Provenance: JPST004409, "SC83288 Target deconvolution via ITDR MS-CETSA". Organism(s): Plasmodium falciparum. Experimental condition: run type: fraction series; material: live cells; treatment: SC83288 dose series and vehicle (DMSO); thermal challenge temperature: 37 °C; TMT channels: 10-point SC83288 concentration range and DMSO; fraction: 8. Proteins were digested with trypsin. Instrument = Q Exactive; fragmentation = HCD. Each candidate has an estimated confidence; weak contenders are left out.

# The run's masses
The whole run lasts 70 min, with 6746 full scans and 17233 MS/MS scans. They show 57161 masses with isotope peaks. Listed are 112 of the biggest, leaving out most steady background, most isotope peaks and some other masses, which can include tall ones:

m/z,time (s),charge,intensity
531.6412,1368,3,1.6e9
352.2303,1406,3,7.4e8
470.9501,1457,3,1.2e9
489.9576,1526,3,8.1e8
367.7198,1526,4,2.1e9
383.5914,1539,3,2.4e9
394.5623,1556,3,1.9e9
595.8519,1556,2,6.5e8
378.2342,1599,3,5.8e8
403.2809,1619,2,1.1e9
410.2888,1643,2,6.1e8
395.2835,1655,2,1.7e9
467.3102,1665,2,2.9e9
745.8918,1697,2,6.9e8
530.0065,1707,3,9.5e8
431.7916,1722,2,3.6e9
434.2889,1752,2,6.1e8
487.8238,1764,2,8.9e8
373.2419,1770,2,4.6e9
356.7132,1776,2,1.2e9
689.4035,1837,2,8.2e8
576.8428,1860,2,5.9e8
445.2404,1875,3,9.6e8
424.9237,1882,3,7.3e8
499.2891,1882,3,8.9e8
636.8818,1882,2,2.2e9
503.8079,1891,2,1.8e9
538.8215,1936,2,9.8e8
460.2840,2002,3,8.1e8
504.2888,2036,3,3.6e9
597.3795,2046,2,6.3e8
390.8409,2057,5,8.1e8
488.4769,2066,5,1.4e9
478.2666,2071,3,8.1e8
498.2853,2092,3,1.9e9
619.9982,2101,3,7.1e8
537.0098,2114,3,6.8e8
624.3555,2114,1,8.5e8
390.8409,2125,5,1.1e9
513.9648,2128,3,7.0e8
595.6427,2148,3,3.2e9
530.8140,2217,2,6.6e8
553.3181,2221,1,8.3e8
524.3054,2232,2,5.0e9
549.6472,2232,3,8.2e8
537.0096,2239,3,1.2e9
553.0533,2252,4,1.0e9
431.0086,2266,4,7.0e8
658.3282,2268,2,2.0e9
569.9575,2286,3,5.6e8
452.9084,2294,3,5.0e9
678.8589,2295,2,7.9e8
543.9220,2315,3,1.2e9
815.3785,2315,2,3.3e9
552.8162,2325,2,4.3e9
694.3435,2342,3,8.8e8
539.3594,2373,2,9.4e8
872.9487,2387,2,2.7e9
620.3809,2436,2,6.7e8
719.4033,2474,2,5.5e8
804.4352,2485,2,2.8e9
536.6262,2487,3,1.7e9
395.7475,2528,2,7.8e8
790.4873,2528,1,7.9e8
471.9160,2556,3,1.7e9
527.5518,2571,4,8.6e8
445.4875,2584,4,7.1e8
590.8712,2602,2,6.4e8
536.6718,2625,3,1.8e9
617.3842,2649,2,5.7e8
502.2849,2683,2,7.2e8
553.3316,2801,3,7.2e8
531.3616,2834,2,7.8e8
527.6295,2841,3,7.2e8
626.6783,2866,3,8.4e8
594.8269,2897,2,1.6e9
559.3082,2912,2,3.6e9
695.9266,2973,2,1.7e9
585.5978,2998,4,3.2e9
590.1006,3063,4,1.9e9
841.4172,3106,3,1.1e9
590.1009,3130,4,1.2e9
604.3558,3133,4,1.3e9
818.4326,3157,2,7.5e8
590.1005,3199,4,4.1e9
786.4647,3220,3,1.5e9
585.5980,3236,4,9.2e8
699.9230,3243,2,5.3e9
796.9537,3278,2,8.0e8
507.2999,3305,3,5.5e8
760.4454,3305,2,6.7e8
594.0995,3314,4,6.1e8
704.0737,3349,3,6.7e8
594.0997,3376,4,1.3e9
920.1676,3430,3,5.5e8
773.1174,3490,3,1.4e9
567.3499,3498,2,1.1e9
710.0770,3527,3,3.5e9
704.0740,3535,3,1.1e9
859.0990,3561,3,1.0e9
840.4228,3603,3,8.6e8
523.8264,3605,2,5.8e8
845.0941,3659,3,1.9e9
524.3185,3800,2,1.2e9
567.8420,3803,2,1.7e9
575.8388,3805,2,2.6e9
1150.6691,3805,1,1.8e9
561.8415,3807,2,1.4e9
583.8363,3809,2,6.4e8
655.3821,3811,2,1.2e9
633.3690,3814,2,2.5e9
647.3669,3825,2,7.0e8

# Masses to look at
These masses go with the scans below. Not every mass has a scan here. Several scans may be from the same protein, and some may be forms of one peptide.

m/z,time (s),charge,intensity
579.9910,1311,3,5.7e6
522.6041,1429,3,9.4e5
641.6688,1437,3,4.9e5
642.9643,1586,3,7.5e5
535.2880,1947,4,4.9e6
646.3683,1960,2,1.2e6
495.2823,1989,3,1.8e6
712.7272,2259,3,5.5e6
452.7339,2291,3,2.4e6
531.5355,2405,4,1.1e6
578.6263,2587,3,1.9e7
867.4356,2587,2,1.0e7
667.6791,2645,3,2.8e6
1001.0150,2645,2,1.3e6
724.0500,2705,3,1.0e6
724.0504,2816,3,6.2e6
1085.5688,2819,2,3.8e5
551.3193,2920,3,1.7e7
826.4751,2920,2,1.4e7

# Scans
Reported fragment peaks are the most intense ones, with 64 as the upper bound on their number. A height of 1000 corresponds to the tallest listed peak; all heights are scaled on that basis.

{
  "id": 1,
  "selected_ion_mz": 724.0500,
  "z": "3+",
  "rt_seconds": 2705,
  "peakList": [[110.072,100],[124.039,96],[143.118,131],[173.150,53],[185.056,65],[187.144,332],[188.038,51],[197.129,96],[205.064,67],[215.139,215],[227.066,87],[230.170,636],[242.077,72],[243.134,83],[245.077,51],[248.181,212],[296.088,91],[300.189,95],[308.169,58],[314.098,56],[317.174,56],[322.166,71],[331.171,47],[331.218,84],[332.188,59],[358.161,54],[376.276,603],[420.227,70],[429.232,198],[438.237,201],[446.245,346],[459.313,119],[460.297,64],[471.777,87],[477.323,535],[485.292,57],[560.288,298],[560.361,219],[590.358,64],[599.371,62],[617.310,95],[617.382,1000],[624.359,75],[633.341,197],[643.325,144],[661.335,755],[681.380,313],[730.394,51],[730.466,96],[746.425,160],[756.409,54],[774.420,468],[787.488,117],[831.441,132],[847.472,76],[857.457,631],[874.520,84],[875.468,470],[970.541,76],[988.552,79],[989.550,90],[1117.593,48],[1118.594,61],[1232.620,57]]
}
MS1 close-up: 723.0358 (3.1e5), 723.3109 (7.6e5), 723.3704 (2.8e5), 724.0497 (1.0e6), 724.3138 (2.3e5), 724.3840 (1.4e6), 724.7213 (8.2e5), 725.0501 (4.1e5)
Annotated peaks:
187.144 int TL-28
197.129 int TL-18
205.064 int GM(+15.99)
215.139 int TL
227.066 int ED-18
230.170 tag ion
243.134 int IE
245.077 int ED
331.218 b1
332.188 y4-18^2
358.161 int IED
376.276 y1
446.245 b2
459.313 y2-18
460.297 y2-17
477.323 y2
560.288 b3
560.361 y3-64
617.382 y4-64
624.359 y3
633.341 a4
643.325 b4-18
661.335 b4
681.380 y4
730.466 y5-64
746.425 a5
756.409 b5-18
774.420 b5
787.488 y6-64
847.472 a6
857.457 b6-18
874.520 y7-64
875.468 b6
970.541 b7-18
988.552 b7
989.550 y8-64
1117.593 b8
1118.594 y9-64
1232.620 b9
Match: (+229.16)-TN(+0.98)NTLTIEDSGIGM(+15.99)TK(+229.16) - 0.95
From: Heat shock protein 86 (Q25883)

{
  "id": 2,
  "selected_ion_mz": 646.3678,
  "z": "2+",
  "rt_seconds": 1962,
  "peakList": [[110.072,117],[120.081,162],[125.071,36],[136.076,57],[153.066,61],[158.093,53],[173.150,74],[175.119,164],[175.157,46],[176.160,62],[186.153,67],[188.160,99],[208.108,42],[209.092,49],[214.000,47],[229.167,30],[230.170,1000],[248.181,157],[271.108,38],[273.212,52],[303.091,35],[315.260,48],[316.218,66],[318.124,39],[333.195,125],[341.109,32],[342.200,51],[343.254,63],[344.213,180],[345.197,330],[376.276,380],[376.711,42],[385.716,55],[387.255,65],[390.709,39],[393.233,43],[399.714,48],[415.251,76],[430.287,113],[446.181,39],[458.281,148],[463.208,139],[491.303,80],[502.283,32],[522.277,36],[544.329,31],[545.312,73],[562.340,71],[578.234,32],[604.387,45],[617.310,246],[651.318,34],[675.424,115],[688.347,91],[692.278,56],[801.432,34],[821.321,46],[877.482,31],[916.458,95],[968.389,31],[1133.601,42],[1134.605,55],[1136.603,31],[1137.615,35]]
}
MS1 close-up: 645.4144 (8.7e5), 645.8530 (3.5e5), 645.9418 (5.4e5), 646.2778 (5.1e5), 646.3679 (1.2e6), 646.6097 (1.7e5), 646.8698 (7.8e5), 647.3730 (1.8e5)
Annotated peaks:
230.170 tag ion
316.218 a1
344.213 b1
376.276 y1
387.255 a2
415.251 b2
491.303 y2
502.283 b3
604.387 y3
617.310 b4
675.424 y4
688.347 b5
801.432 b6
877.482 y6
916.458 b7
Match: (+229.16)-NASDALDK(+229.16) - 0.99
From: Heat shock protein 86 (Q25883)

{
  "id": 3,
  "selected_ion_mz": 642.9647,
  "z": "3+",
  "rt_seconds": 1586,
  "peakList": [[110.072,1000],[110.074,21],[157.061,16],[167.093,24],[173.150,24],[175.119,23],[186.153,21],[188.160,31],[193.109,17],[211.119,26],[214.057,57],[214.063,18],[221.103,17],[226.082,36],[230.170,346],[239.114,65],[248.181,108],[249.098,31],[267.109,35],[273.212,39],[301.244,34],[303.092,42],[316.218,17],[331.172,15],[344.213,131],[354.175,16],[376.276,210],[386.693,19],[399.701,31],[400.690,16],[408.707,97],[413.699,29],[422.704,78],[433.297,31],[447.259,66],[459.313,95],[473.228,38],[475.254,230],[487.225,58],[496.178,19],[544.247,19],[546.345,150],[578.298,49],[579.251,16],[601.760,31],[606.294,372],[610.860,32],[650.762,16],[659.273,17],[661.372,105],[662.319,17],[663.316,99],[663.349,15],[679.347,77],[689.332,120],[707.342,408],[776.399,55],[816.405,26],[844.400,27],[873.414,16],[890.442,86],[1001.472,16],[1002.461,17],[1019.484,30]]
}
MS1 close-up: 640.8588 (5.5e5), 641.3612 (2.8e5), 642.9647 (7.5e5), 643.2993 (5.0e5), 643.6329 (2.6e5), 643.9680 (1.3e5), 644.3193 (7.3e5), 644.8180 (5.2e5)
Annotated peaks:
110.072 immonium H
211.119 int TH-28
221.103 int TH-18
230.170 tag ion
239.114 int TH
249.098 int HE-18
267.109 int HE
316.218 a1
344.213 b1
376.276 y1
413.699 b5-18^2
422.704 b5^2
447.259 a2
459.313 y2-64
475.254 b2
487.225 b6^2
496.178 int HEND
544.247 b7^2
546.345 y3-64
578.298 a3
601.760 b8^2
606.294 b3
650.762 b9-17^2
659.273 b9^2
661.372 y4-64
679.347 a4
689.332 b4-18
707.342 b4
776.399 y5-64
816.405 a5
844.400 b5
890.442 y6-64
1019.484 y7-64
Match: (+229.16)-NMMTHENDDSM(+15.99)K(+229.16) - 0.98
From: Rhoptry neck protein 12 (PF3D7_1017100, Q8IJM8)

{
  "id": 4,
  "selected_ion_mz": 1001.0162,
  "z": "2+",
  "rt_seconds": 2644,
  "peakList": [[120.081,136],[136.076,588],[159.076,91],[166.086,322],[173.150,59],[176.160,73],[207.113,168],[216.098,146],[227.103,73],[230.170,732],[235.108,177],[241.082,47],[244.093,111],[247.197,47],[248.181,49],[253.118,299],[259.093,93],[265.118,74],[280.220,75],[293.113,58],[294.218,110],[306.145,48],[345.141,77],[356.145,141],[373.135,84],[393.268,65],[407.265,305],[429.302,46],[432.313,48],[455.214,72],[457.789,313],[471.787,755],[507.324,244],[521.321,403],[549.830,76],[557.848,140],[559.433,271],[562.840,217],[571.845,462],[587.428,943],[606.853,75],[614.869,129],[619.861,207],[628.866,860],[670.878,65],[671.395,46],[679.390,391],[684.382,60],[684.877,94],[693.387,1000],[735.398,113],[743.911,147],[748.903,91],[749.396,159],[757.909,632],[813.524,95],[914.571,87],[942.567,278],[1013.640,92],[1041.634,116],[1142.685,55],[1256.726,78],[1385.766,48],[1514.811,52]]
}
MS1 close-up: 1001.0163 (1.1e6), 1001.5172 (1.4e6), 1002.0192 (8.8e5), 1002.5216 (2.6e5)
Annotated peaks:
120.081 immonium F
136.076 immonium Y
159.076 int AS
166.086 y1
216.098 int TN
227.103 int PE
230.170 tag ion
235.108 y2-18
241.082 int EE-18
244.093 int NE
253.118 y2
259.093 int EE
265.118 int EY-28
293.113 int EY
306.145 y3-18
345.141 int TNE
356.145 int PEE
373.135 int NEE
455.214 int PEEV
559.433 a1
562.840 b6-18^2
571.845 b6^2
587.428 b1
619.861 b7-18^2
628.866 b7^2
684.382 b8-18^2
684.877 b8-17^2
693.387 b8^2
748.903 b9-18^2
749.396 b9-17^2
757.909 b9^2
813.524 b3
914.571 a4
942.567 b4
1013.640 a5
1041.634 b5
1142.685 b6
1256.726 b7
1385.766 b8
1514.811 b9
Match: (+229.16)-K(+229.16)PEEVTNEEYASF - 0.99
From: Heat shock protein 86 (Q25883)

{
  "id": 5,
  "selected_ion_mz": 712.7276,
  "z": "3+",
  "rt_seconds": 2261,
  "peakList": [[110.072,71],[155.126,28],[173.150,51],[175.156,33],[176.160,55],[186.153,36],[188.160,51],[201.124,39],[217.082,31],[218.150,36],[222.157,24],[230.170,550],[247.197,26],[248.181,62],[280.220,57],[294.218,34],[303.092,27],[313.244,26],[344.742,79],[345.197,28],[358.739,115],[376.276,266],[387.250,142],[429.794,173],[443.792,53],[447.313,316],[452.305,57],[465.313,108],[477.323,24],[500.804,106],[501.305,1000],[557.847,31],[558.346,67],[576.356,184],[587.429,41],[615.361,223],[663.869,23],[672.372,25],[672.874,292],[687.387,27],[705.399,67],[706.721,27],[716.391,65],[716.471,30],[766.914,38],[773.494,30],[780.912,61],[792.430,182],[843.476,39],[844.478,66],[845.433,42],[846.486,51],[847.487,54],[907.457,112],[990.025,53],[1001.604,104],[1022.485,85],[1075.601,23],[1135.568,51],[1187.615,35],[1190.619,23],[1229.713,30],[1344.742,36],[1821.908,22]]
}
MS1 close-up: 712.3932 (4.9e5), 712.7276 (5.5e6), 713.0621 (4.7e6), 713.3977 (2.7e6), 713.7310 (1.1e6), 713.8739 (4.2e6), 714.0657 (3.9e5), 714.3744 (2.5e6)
Annotated peaks:
217.082 int SE
230.170 tag ion
294.218 b1^2
358.739 b2^2
376.276 y1
387.250 b3^2
443.792 b4^2
447.313 y2
501.305 b5^2
557.847 b6^2
558.346 y3-18
576.356 y3
587.429 b1
615.361 b7^2
663.869 b8-18^2
672.874 b8^2
687.387 y4-18
705.399 y4
706.721 precursor-18^3
716.391 b9^2
716.471 b2
773.494 b3
780.912 b10^2
792.430 y5
845.433 b11^2
907.457 y6
1001.604 b5
1022.485 y7
1135.568 y8
1229.713 b7
1344.742 b8
Match: (+229.16)-K(+229.16)EGLDIDDSEEAK(+229.16) - 0.99
From: Heat shock protein 86 (Q25883)

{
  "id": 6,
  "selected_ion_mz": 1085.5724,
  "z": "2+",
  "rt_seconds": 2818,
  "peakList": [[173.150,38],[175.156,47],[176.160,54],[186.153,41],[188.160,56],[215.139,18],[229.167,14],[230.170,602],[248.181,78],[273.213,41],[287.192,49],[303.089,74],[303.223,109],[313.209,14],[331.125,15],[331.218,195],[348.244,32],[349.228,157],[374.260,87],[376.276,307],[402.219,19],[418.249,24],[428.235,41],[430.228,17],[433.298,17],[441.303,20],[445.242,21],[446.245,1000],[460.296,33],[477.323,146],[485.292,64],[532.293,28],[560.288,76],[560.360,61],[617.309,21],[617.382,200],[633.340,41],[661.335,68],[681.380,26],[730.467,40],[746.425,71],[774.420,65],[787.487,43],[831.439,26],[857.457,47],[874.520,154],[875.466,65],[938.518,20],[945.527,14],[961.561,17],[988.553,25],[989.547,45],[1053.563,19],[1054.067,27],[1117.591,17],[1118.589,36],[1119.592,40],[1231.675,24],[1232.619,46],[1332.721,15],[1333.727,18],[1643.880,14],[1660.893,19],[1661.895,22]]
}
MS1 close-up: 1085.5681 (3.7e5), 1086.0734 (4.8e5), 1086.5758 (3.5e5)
The same neutral mass as scan 1, at another charge, but 2 min later. Shared peaks include scan 1's b5, b6, b7, b8, b9, y1, y2 and y4.
Annotated peaks:
215.139 int TL
230.170 tag ion
303.223 a1
331.125 int N(+0.98)NT
331.218 b1
376.276 y1
418.249 a2
428.235 b2-18
430.228 int NTLT
446.245 b2
460.296 y2-17
477.323 y2
532.293 a3
560.288 b3
560.360 y3-64
617.382 y4-64
633.340 a4
661.335 b4
681.380 y4
730.467 y5-64
746.425 a5
774.420 b5
787.487 y6-64
857.457 b6-18
874.520 y7-64
875.466 b6
938.518 y7
988.553 b7
989.547 y8-64
1053.563 precursor-64^2
1054.067 precursor-64^2 iso1
1117.591 b8
1118.589 y9-64
1119.592 y9-64 iso1
1231.675 y10-64
1232.619 b9
1332.721 y11-64
1333.727 y11-64 iso1
1660.893 y14-64
1661.895 y14-64 iso1
Match: (+229.16)-TN(+0.98)NTLTIEDSGIGM(+15.99)TK(+229.16) - 0.98
From: Heat shock protein 86 (Q25883)

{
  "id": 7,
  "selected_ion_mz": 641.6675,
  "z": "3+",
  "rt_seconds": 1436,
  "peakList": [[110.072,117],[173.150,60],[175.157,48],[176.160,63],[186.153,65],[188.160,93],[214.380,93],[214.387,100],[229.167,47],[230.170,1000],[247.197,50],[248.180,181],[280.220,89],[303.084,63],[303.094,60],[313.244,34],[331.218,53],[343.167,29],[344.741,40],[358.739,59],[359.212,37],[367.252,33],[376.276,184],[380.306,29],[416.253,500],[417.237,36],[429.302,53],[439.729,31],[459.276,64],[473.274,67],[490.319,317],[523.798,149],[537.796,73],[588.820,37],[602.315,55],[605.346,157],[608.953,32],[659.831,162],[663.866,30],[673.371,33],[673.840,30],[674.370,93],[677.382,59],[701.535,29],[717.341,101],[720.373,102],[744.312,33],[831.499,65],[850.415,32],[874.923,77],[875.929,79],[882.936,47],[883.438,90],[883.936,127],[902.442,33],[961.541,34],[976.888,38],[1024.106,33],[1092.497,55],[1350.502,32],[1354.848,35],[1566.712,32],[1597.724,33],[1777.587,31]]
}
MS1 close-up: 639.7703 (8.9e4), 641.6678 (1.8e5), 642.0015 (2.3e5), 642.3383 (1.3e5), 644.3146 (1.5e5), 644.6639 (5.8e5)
Annotated peaks:
230.170 tag ion
358.739 b2^2
376.276 y1
416.253 b3^2
473.274 b4^2
490.319 y2
537.796 b5^2
602.315 b6^2
605.346 y3
659.831 b7^2
717.341 b8^2
720.373 y4
831.499 b3
1092.497 y7
Match: (+229.16)-K(+229.16)EDNEEDDNK(+229.16) - 0.99
From: Heat shock protein 86 (Q25883)

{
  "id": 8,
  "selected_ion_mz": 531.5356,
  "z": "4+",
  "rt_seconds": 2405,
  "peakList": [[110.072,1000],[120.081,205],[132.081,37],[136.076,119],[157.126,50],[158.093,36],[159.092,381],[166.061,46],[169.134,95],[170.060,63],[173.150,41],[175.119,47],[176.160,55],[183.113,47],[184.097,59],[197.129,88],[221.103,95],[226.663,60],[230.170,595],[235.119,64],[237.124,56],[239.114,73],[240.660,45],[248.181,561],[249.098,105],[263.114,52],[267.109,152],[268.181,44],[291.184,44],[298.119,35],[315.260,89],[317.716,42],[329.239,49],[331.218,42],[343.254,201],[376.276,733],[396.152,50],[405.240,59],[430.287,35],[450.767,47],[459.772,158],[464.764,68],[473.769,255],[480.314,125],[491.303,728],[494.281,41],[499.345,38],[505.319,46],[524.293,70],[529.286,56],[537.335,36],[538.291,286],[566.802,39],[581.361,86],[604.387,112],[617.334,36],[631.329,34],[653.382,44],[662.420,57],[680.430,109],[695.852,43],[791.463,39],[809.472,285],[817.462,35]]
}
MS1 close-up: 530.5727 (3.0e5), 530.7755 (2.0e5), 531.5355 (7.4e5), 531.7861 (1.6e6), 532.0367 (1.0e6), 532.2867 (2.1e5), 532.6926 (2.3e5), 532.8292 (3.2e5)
Annotated peaks:
110.072 immonium H
159.092 immonium W
221.103 int HT-18
230.170 tag ion
239.114 int HT
240.660 b2^2
249.098 int EH-18
267.109 int EH
291.184 b3^2
315.260 a1
343.254 b1
376.276 y1
396.152 int EHE
405.240 b5^2
464.764 b6-18^2
473.769 b6^2
480.314 b2
491.303 y2
529.286 b7-18^2
538.291 b7^2
581.361 b3
604.387 y3
631.329 b8^2
662.420 b4-18
680.430 b4
695.852 b9^2
791.463 b5-18
809.472 b5
Match: (+229.16)-IHTVEHEWEELN(+0.98)K(+229.16) - 0.99
From: Heat shock protein 86 (Q25883)

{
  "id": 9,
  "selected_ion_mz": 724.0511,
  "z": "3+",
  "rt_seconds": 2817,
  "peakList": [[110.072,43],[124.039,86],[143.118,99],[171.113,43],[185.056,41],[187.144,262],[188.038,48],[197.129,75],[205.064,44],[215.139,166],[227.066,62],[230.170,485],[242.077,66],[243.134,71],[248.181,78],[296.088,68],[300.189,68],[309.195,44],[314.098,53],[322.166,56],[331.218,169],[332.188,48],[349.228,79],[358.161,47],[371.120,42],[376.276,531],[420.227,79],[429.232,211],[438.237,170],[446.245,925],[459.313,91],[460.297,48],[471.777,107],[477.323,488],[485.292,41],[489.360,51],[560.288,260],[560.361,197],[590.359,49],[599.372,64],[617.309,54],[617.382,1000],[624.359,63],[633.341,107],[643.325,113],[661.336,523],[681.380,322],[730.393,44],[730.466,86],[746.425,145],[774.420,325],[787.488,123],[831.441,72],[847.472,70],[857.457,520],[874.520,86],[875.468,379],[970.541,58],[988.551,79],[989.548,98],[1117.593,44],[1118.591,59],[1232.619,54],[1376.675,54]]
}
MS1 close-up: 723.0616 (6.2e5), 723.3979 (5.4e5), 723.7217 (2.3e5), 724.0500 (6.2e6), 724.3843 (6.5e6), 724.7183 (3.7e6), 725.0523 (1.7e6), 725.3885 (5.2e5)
The same neutral mass as scan 6, in a different charge state and at about the same time. Recurring here: that scan's b5, b6, b7, b8, b9, y1, y2 and y4.
Annotated peaks:
143.118 int GI-28
171.113 int GI
187.144 int TL-28
197.129 int TL-18
205.064 int GM(+15.99)
215.139 int TL
230.170 tag ion
243.134 int IE
331.218 b1
332.188 y4-18^2
358.161 int IED
376.276 y1
446.245 b2
459.313 y2-18
460.297 y2-17
477.323 y2
560.288 b3
560.361 y3-64
617.382 y4-64
624.359 y3
633.341 a4
643.325 b4-18
661.336 b4
681.380 y4
730.466 y5-64
746.425 a5
774.420 b5
787.488 y6-64
847.472 a6
857.457 b6-18
874.520 y7-64
875.468 b6
970.541 b7-18
988.551 b7
989.548 y8-64
1117.593 b8
1118.591 y9-64
1232.619 b9
1376.675 b11
Match: (+229.16)-TN(+0.98)NTLTIEDSGIGM(+15.99)TK(+229.16) - 0.95 or (+229.16)-TNN(+0.98)TLTIEDSGIGM(+15.99)TK(+229.16) - 0.05
The site of the modification is ambiguous.
From: Heat shock protein 86 (Q25883)

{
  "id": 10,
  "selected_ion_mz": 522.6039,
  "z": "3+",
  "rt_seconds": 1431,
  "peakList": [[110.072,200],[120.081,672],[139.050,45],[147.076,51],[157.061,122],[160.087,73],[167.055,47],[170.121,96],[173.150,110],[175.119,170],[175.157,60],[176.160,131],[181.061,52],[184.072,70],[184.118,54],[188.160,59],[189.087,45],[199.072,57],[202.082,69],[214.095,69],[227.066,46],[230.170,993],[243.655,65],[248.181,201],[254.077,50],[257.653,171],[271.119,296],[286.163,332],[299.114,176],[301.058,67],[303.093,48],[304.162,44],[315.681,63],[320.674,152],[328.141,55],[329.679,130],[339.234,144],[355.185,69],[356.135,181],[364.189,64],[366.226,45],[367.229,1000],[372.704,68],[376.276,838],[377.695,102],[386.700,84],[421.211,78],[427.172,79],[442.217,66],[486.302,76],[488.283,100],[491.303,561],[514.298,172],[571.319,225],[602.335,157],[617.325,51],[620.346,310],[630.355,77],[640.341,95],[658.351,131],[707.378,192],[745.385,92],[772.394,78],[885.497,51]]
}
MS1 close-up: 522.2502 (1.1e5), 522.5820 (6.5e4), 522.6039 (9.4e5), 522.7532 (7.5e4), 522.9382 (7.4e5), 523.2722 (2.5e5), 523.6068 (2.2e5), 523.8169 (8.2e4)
Annotated peaks:
110.072 immonium H
120.081 immonium F
184.072 int SN-18
184.118 b1^2
202.082 int SN
230.170 tag ion
257.653 b2^2
286.163 b3^2
320.674 b4-18^2
329.679 b4^2
339.234 a1
367.229 b1
376.276 y1
377.695 b5-18^2
386.700 b5^2
421.211 b6-18^2
486.302 a2
491.303 y2
514.298 b2
571.319 b3
602.335 y3-18
620.346 y3
630.355 a4
640.341 b4-18
658.351 b4
707.378 y4
772.394 b5
Match: (+229.16)-HFGSNSSEDK(+229.16) - 0.99
From: Rhoptry neck protein 12 (PF3D7_1017100, Q8IJM8)

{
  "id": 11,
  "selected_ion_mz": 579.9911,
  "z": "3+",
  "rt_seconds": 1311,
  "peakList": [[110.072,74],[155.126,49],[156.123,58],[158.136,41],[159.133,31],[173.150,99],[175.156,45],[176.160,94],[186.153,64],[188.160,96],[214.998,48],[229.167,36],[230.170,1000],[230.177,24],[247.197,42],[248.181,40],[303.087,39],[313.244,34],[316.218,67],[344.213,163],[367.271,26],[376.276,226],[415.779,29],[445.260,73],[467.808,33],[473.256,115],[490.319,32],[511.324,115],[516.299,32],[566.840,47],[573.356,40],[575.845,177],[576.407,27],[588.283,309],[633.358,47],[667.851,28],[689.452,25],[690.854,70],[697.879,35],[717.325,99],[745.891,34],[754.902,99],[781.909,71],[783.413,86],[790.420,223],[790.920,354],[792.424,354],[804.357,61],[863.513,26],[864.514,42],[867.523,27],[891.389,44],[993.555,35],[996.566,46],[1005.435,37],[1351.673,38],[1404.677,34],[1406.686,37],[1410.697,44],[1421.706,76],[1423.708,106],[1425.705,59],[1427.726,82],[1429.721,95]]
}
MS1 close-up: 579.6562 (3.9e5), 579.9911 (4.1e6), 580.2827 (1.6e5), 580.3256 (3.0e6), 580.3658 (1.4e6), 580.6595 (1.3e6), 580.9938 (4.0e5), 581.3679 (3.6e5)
Annotated peaks:
230.170 tag ion
316.218 a1
344.213 b1
367.271 y2^2
376.276 y1
415.779 y3-17^2
445.260 a2
467.808 y4^2
473.256 b2
511.324 y5^2
566.840 y6-18^2
575.845 y6^2
588.283 b3
633.358 y7^2
697.879 y8^2
717.325 b4
804.357 b5
891.389 b6
1005.435 b7
Match: (+229.16)-NEDESSNK(+229.16)K(+229.16) - 0.99
From: Translation initiation factor SUI1, putative (PF3D7_0813600, Q8IAX2)

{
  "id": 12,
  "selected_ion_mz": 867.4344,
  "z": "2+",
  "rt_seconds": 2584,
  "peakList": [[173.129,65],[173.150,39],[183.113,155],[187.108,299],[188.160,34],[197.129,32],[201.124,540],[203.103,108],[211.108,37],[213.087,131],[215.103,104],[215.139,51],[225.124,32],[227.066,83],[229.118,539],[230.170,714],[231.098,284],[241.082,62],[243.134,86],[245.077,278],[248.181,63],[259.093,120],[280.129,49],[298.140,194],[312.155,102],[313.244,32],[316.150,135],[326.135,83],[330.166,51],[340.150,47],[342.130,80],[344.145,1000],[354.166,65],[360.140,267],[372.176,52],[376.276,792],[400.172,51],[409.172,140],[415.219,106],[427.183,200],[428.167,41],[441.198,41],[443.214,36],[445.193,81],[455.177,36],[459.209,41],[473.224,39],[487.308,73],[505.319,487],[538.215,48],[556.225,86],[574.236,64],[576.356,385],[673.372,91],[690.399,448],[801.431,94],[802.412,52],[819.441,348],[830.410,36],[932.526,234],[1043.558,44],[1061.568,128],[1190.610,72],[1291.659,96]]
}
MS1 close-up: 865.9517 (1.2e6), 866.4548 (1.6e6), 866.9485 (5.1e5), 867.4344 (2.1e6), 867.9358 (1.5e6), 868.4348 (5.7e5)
Annotated peaks:
187.108 int DV-28
201.124 a2
203.103 int TE-28
211.108 b2-18
213.087 int TE-18
215.103 int DV
215.139 int EL-28
225.124 int EL-18
227.066 int ED-18
229.118 b2
230.170 tag ion
231.098 int TE
241.082 int EE-18
243.134 int EL
245.077 int ED
259.093 int EE
312.155 int VTE-18
316.150 a3
326.135 b3-18
330.166 int VTE
342.130 int TEE-18
344.145 b3
354.166 int EEL-18
360.140 int TEE
372.176 int EEL
376.276 y1
415.219 a4
443.214 b4
445.193 int EDVT
459.209 int VTEE
473.224 int TEEL
487.308 y2-18
505.319 y2
576.356 y3
673.372 y4-17
690.399 y4
801.431 y5-18
802.412 y5-17
819.441 y5
932.526 y6
1043.558 y7-18
1061.568 y7
1190.610 y8
1291.659 y9
Match: VEDVTEELENAEK(+229.16) - 0.99
From: Heat shock protein 86 (Q25883)

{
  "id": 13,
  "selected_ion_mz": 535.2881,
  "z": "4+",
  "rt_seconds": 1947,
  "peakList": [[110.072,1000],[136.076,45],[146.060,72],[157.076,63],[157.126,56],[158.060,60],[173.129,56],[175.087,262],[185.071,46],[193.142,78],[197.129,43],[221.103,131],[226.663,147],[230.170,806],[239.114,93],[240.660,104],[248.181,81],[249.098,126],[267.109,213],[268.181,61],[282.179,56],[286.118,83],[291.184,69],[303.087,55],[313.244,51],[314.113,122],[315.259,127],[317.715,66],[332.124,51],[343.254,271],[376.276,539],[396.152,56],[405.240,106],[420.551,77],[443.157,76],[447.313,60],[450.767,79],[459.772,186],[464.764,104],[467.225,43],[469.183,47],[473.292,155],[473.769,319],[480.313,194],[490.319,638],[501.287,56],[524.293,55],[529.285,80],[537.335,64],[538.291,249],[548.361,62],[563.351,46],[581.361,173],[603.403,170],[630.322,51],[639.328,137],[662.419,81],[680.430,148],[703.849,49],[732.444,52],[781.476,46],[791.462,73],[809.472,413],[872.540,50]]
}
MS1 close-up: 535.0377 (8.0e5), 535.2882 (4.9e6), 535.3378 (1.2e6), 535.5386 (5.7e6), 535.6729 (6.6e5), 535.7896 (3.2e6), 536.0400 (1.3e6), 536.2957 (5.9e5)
Relative to scan 8, the neutral mass is about 15.01 Da heavier. The peaks in common include that scan's b3, b3^2, b4, b5, b5^2, b6^2, b7^2 and y1.
Annotated peaks:
110.072 immonium H
221.103 int HT-18
230.170 tag ion
239.114 int HT
240.660 b2^2
249.098 int EH-18
267.109 int EH
282.179 b3-18^2
291.184 b3^2
314.113 int EW(+15.99)-18
315.259 a1
332.124 int EW(+15.99)
343.254 b1
376.276 y1
396.152 int EHE
405.240 b5^2
464.764 b6-18^2
467.225 int HTVE
469.183 int HEW(+15.99)
473.292 y2-17
473.769 b6^2
480.313 b2
490.319 y2
529.285 b7-18^2
538.291 b7^2
563.351 b3-18
581.361 b3
603.403 y3
630.322 b8-18^2
639.328 b8^2
662.419 b4-18
680.430 b4
703.849 b9^2
732.444 y4
781.476 a5
791.462 b5-18
809.472 b5
Match: (+229.16)-IHTVEHEW(+15.99)EELNK(+229.16) - 0.75 or something else - 0.25
From: Heat shock protein 86 (Q25883), if the peptide is right

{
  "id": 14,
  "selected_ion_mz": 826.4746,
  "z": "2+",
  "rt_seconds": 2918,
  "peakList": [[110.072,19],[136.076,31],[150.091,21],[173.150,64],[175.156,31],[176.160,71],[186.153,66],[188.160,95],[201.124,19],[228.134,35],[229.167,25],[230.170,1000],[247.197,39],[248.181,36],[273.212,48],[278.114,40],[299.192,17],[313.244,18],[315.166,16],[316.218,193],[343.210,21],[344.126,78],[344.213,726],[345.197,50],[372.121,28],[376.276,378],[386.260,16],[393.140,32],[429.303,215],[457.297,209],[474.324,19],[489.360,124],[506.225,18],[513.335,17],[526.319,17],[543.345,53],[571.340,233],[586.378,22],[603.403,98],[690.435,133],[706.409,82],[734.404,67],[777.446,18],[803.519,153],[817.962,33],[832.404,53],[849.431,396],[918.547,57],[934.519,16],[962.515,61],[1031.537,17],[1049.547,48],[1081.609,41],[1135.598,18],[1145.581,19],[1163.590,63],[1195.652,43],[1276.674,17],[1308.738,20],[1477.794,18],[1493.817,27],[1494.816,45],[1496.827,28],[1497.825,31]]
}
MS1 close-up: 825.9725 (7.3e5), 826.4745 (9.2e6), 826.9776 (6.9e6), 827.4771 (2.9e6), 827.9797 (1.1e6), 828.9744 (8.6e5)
Annotated peaks:
136.076 immonium Y
201.124 int LS
228.134 int IN
230.170 tag ion
278.114 int NY
315.166 int LSN
316.218 a1
344.213 b1
376.276 y1
393.140 int NYD
429.303 a2
457.297 b2
489.360 y2
506.225 int INYD
543.345 a3
571.340 b3
586.378 y3-17
603.403 y3
690.435 y4
706.409 a4
734.404 b4
803.519 y5
817.962 precursor-17^2
832.404 b5-17
849.431 b5
918.547 y6
934.519 a6
962.515 b6
1031.537 b7-18
1049.547 b7
1081.609 y7
1135.598 a8
1145.581 b8-18
1163.590 b8
1195.652 y8
1276.674 b9
1308.738 y9
Match: (+229.16)-NINYDLSNLK(+229.16) - 0.99
From: Rhoptry neck protein 12 (PF3D7_1017100, Q8IJM8)

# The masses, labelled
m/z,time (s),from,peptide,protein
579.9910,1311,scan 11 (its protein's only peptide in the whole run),(+229.16)-NEDESSNK(+229.16)K(+229.16),"Translation initiation factor SUI1, putative (Q8IAX2) (rests on one peptide)"
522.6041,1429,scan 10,(+229.16)-HFGSNSSEDK(+229.16),Rhoptry neck protein 12 (Q8IJM8)
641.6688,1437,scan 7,(+229.16)-K(+229.16)EDNEEDDNK(+229.16),Heat shock protein 86 (Q25883)
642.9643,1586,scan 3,(+229.16)-NMMTHENDDSM(+15.99)K(+229.16),Rhoptry neck protein 12 (Q8IJM8)
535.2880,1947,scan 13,(+229.16)-IHTVEHEW(+15.99)EELNK(+229.16) (uncertain),"Heat shock protein 86 (Q25883), if the peptide is right"
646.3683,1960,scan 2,(+229.16)-NASDALDK(+229.16),Heat shock protein 86 (Q25883)
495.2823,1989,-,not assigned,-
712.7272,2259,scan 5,(+229.16)-K(+229.16)EGLDIDDSEEAK(+229.16),Heat shock protein 86 (Q25883)
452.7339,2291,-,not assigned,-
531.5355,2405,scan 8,(+229.16)-IHTVEHEWEELN(+0.98)K(+229.16),Heat shock protein 86 (Q25883)
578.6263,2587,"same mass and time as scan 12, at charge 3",VEDVTEELENAEK(+229.16),Heat shock protein 86 (Q25883)
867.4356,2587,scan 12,VEDVTEELENAEK(+229.16),Heat shock protein 86 (Q25883)
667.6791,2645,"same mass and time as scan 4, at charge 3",(+229.16)-K(+229.16)PEEVTNEEYASF,Heat shock protein 86 (Q25883)
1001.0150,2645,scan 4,(+229.16)-K(+229.16)PEEVTNEEYASF,Heat shock protein 86 (Q25883)
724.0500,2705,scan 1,(+229.16)-TN(+0.98)NTLTIEDSGIGM(+15.99)TK(+229.16),Heat shock protein 86 (Q25883)
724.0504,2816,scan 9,(+229.16)-TN(+0.98)NTLTIEDSGIGM(+15.99)TK(+229.16) (site uncertain),Heat shock protein 86 (Q25883)
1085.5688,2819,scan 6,(+229.16)-TN(+0.98)NTLTIEDSGIGM(+15.99)TK(+229.16),Heat shock protein 86 (Q25883)
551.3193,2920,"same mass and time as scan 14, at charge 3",(+229.16)-NINYDLSNLK(+229.16),Rhoptry neck protein 12 (Q8IJM8)
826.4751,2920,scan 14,(+229.16)-NINYDLSNLK(+229.16),Rhoptry neck protein 12 (Q8IJM8)

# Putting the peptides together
- Scans 1, 2, 4, 5, 6, 7, 8, 9 and 12: 7 peptides of Heat shock protein 86 (Q25883). These scans cover residues 37-44, 71-86, 264-273, 279-291, 301-313, 321-333 and 567-579 of its 747 residues. Scan 13 may belong here too.
- Scans 3, 10 and 14: 3 peptides of Rhoptry neck protein 12 (PF3D7_1017100, Q8IJM8). These scans cover residues 83-92, 99-108 and 138-149 of its 310 residues.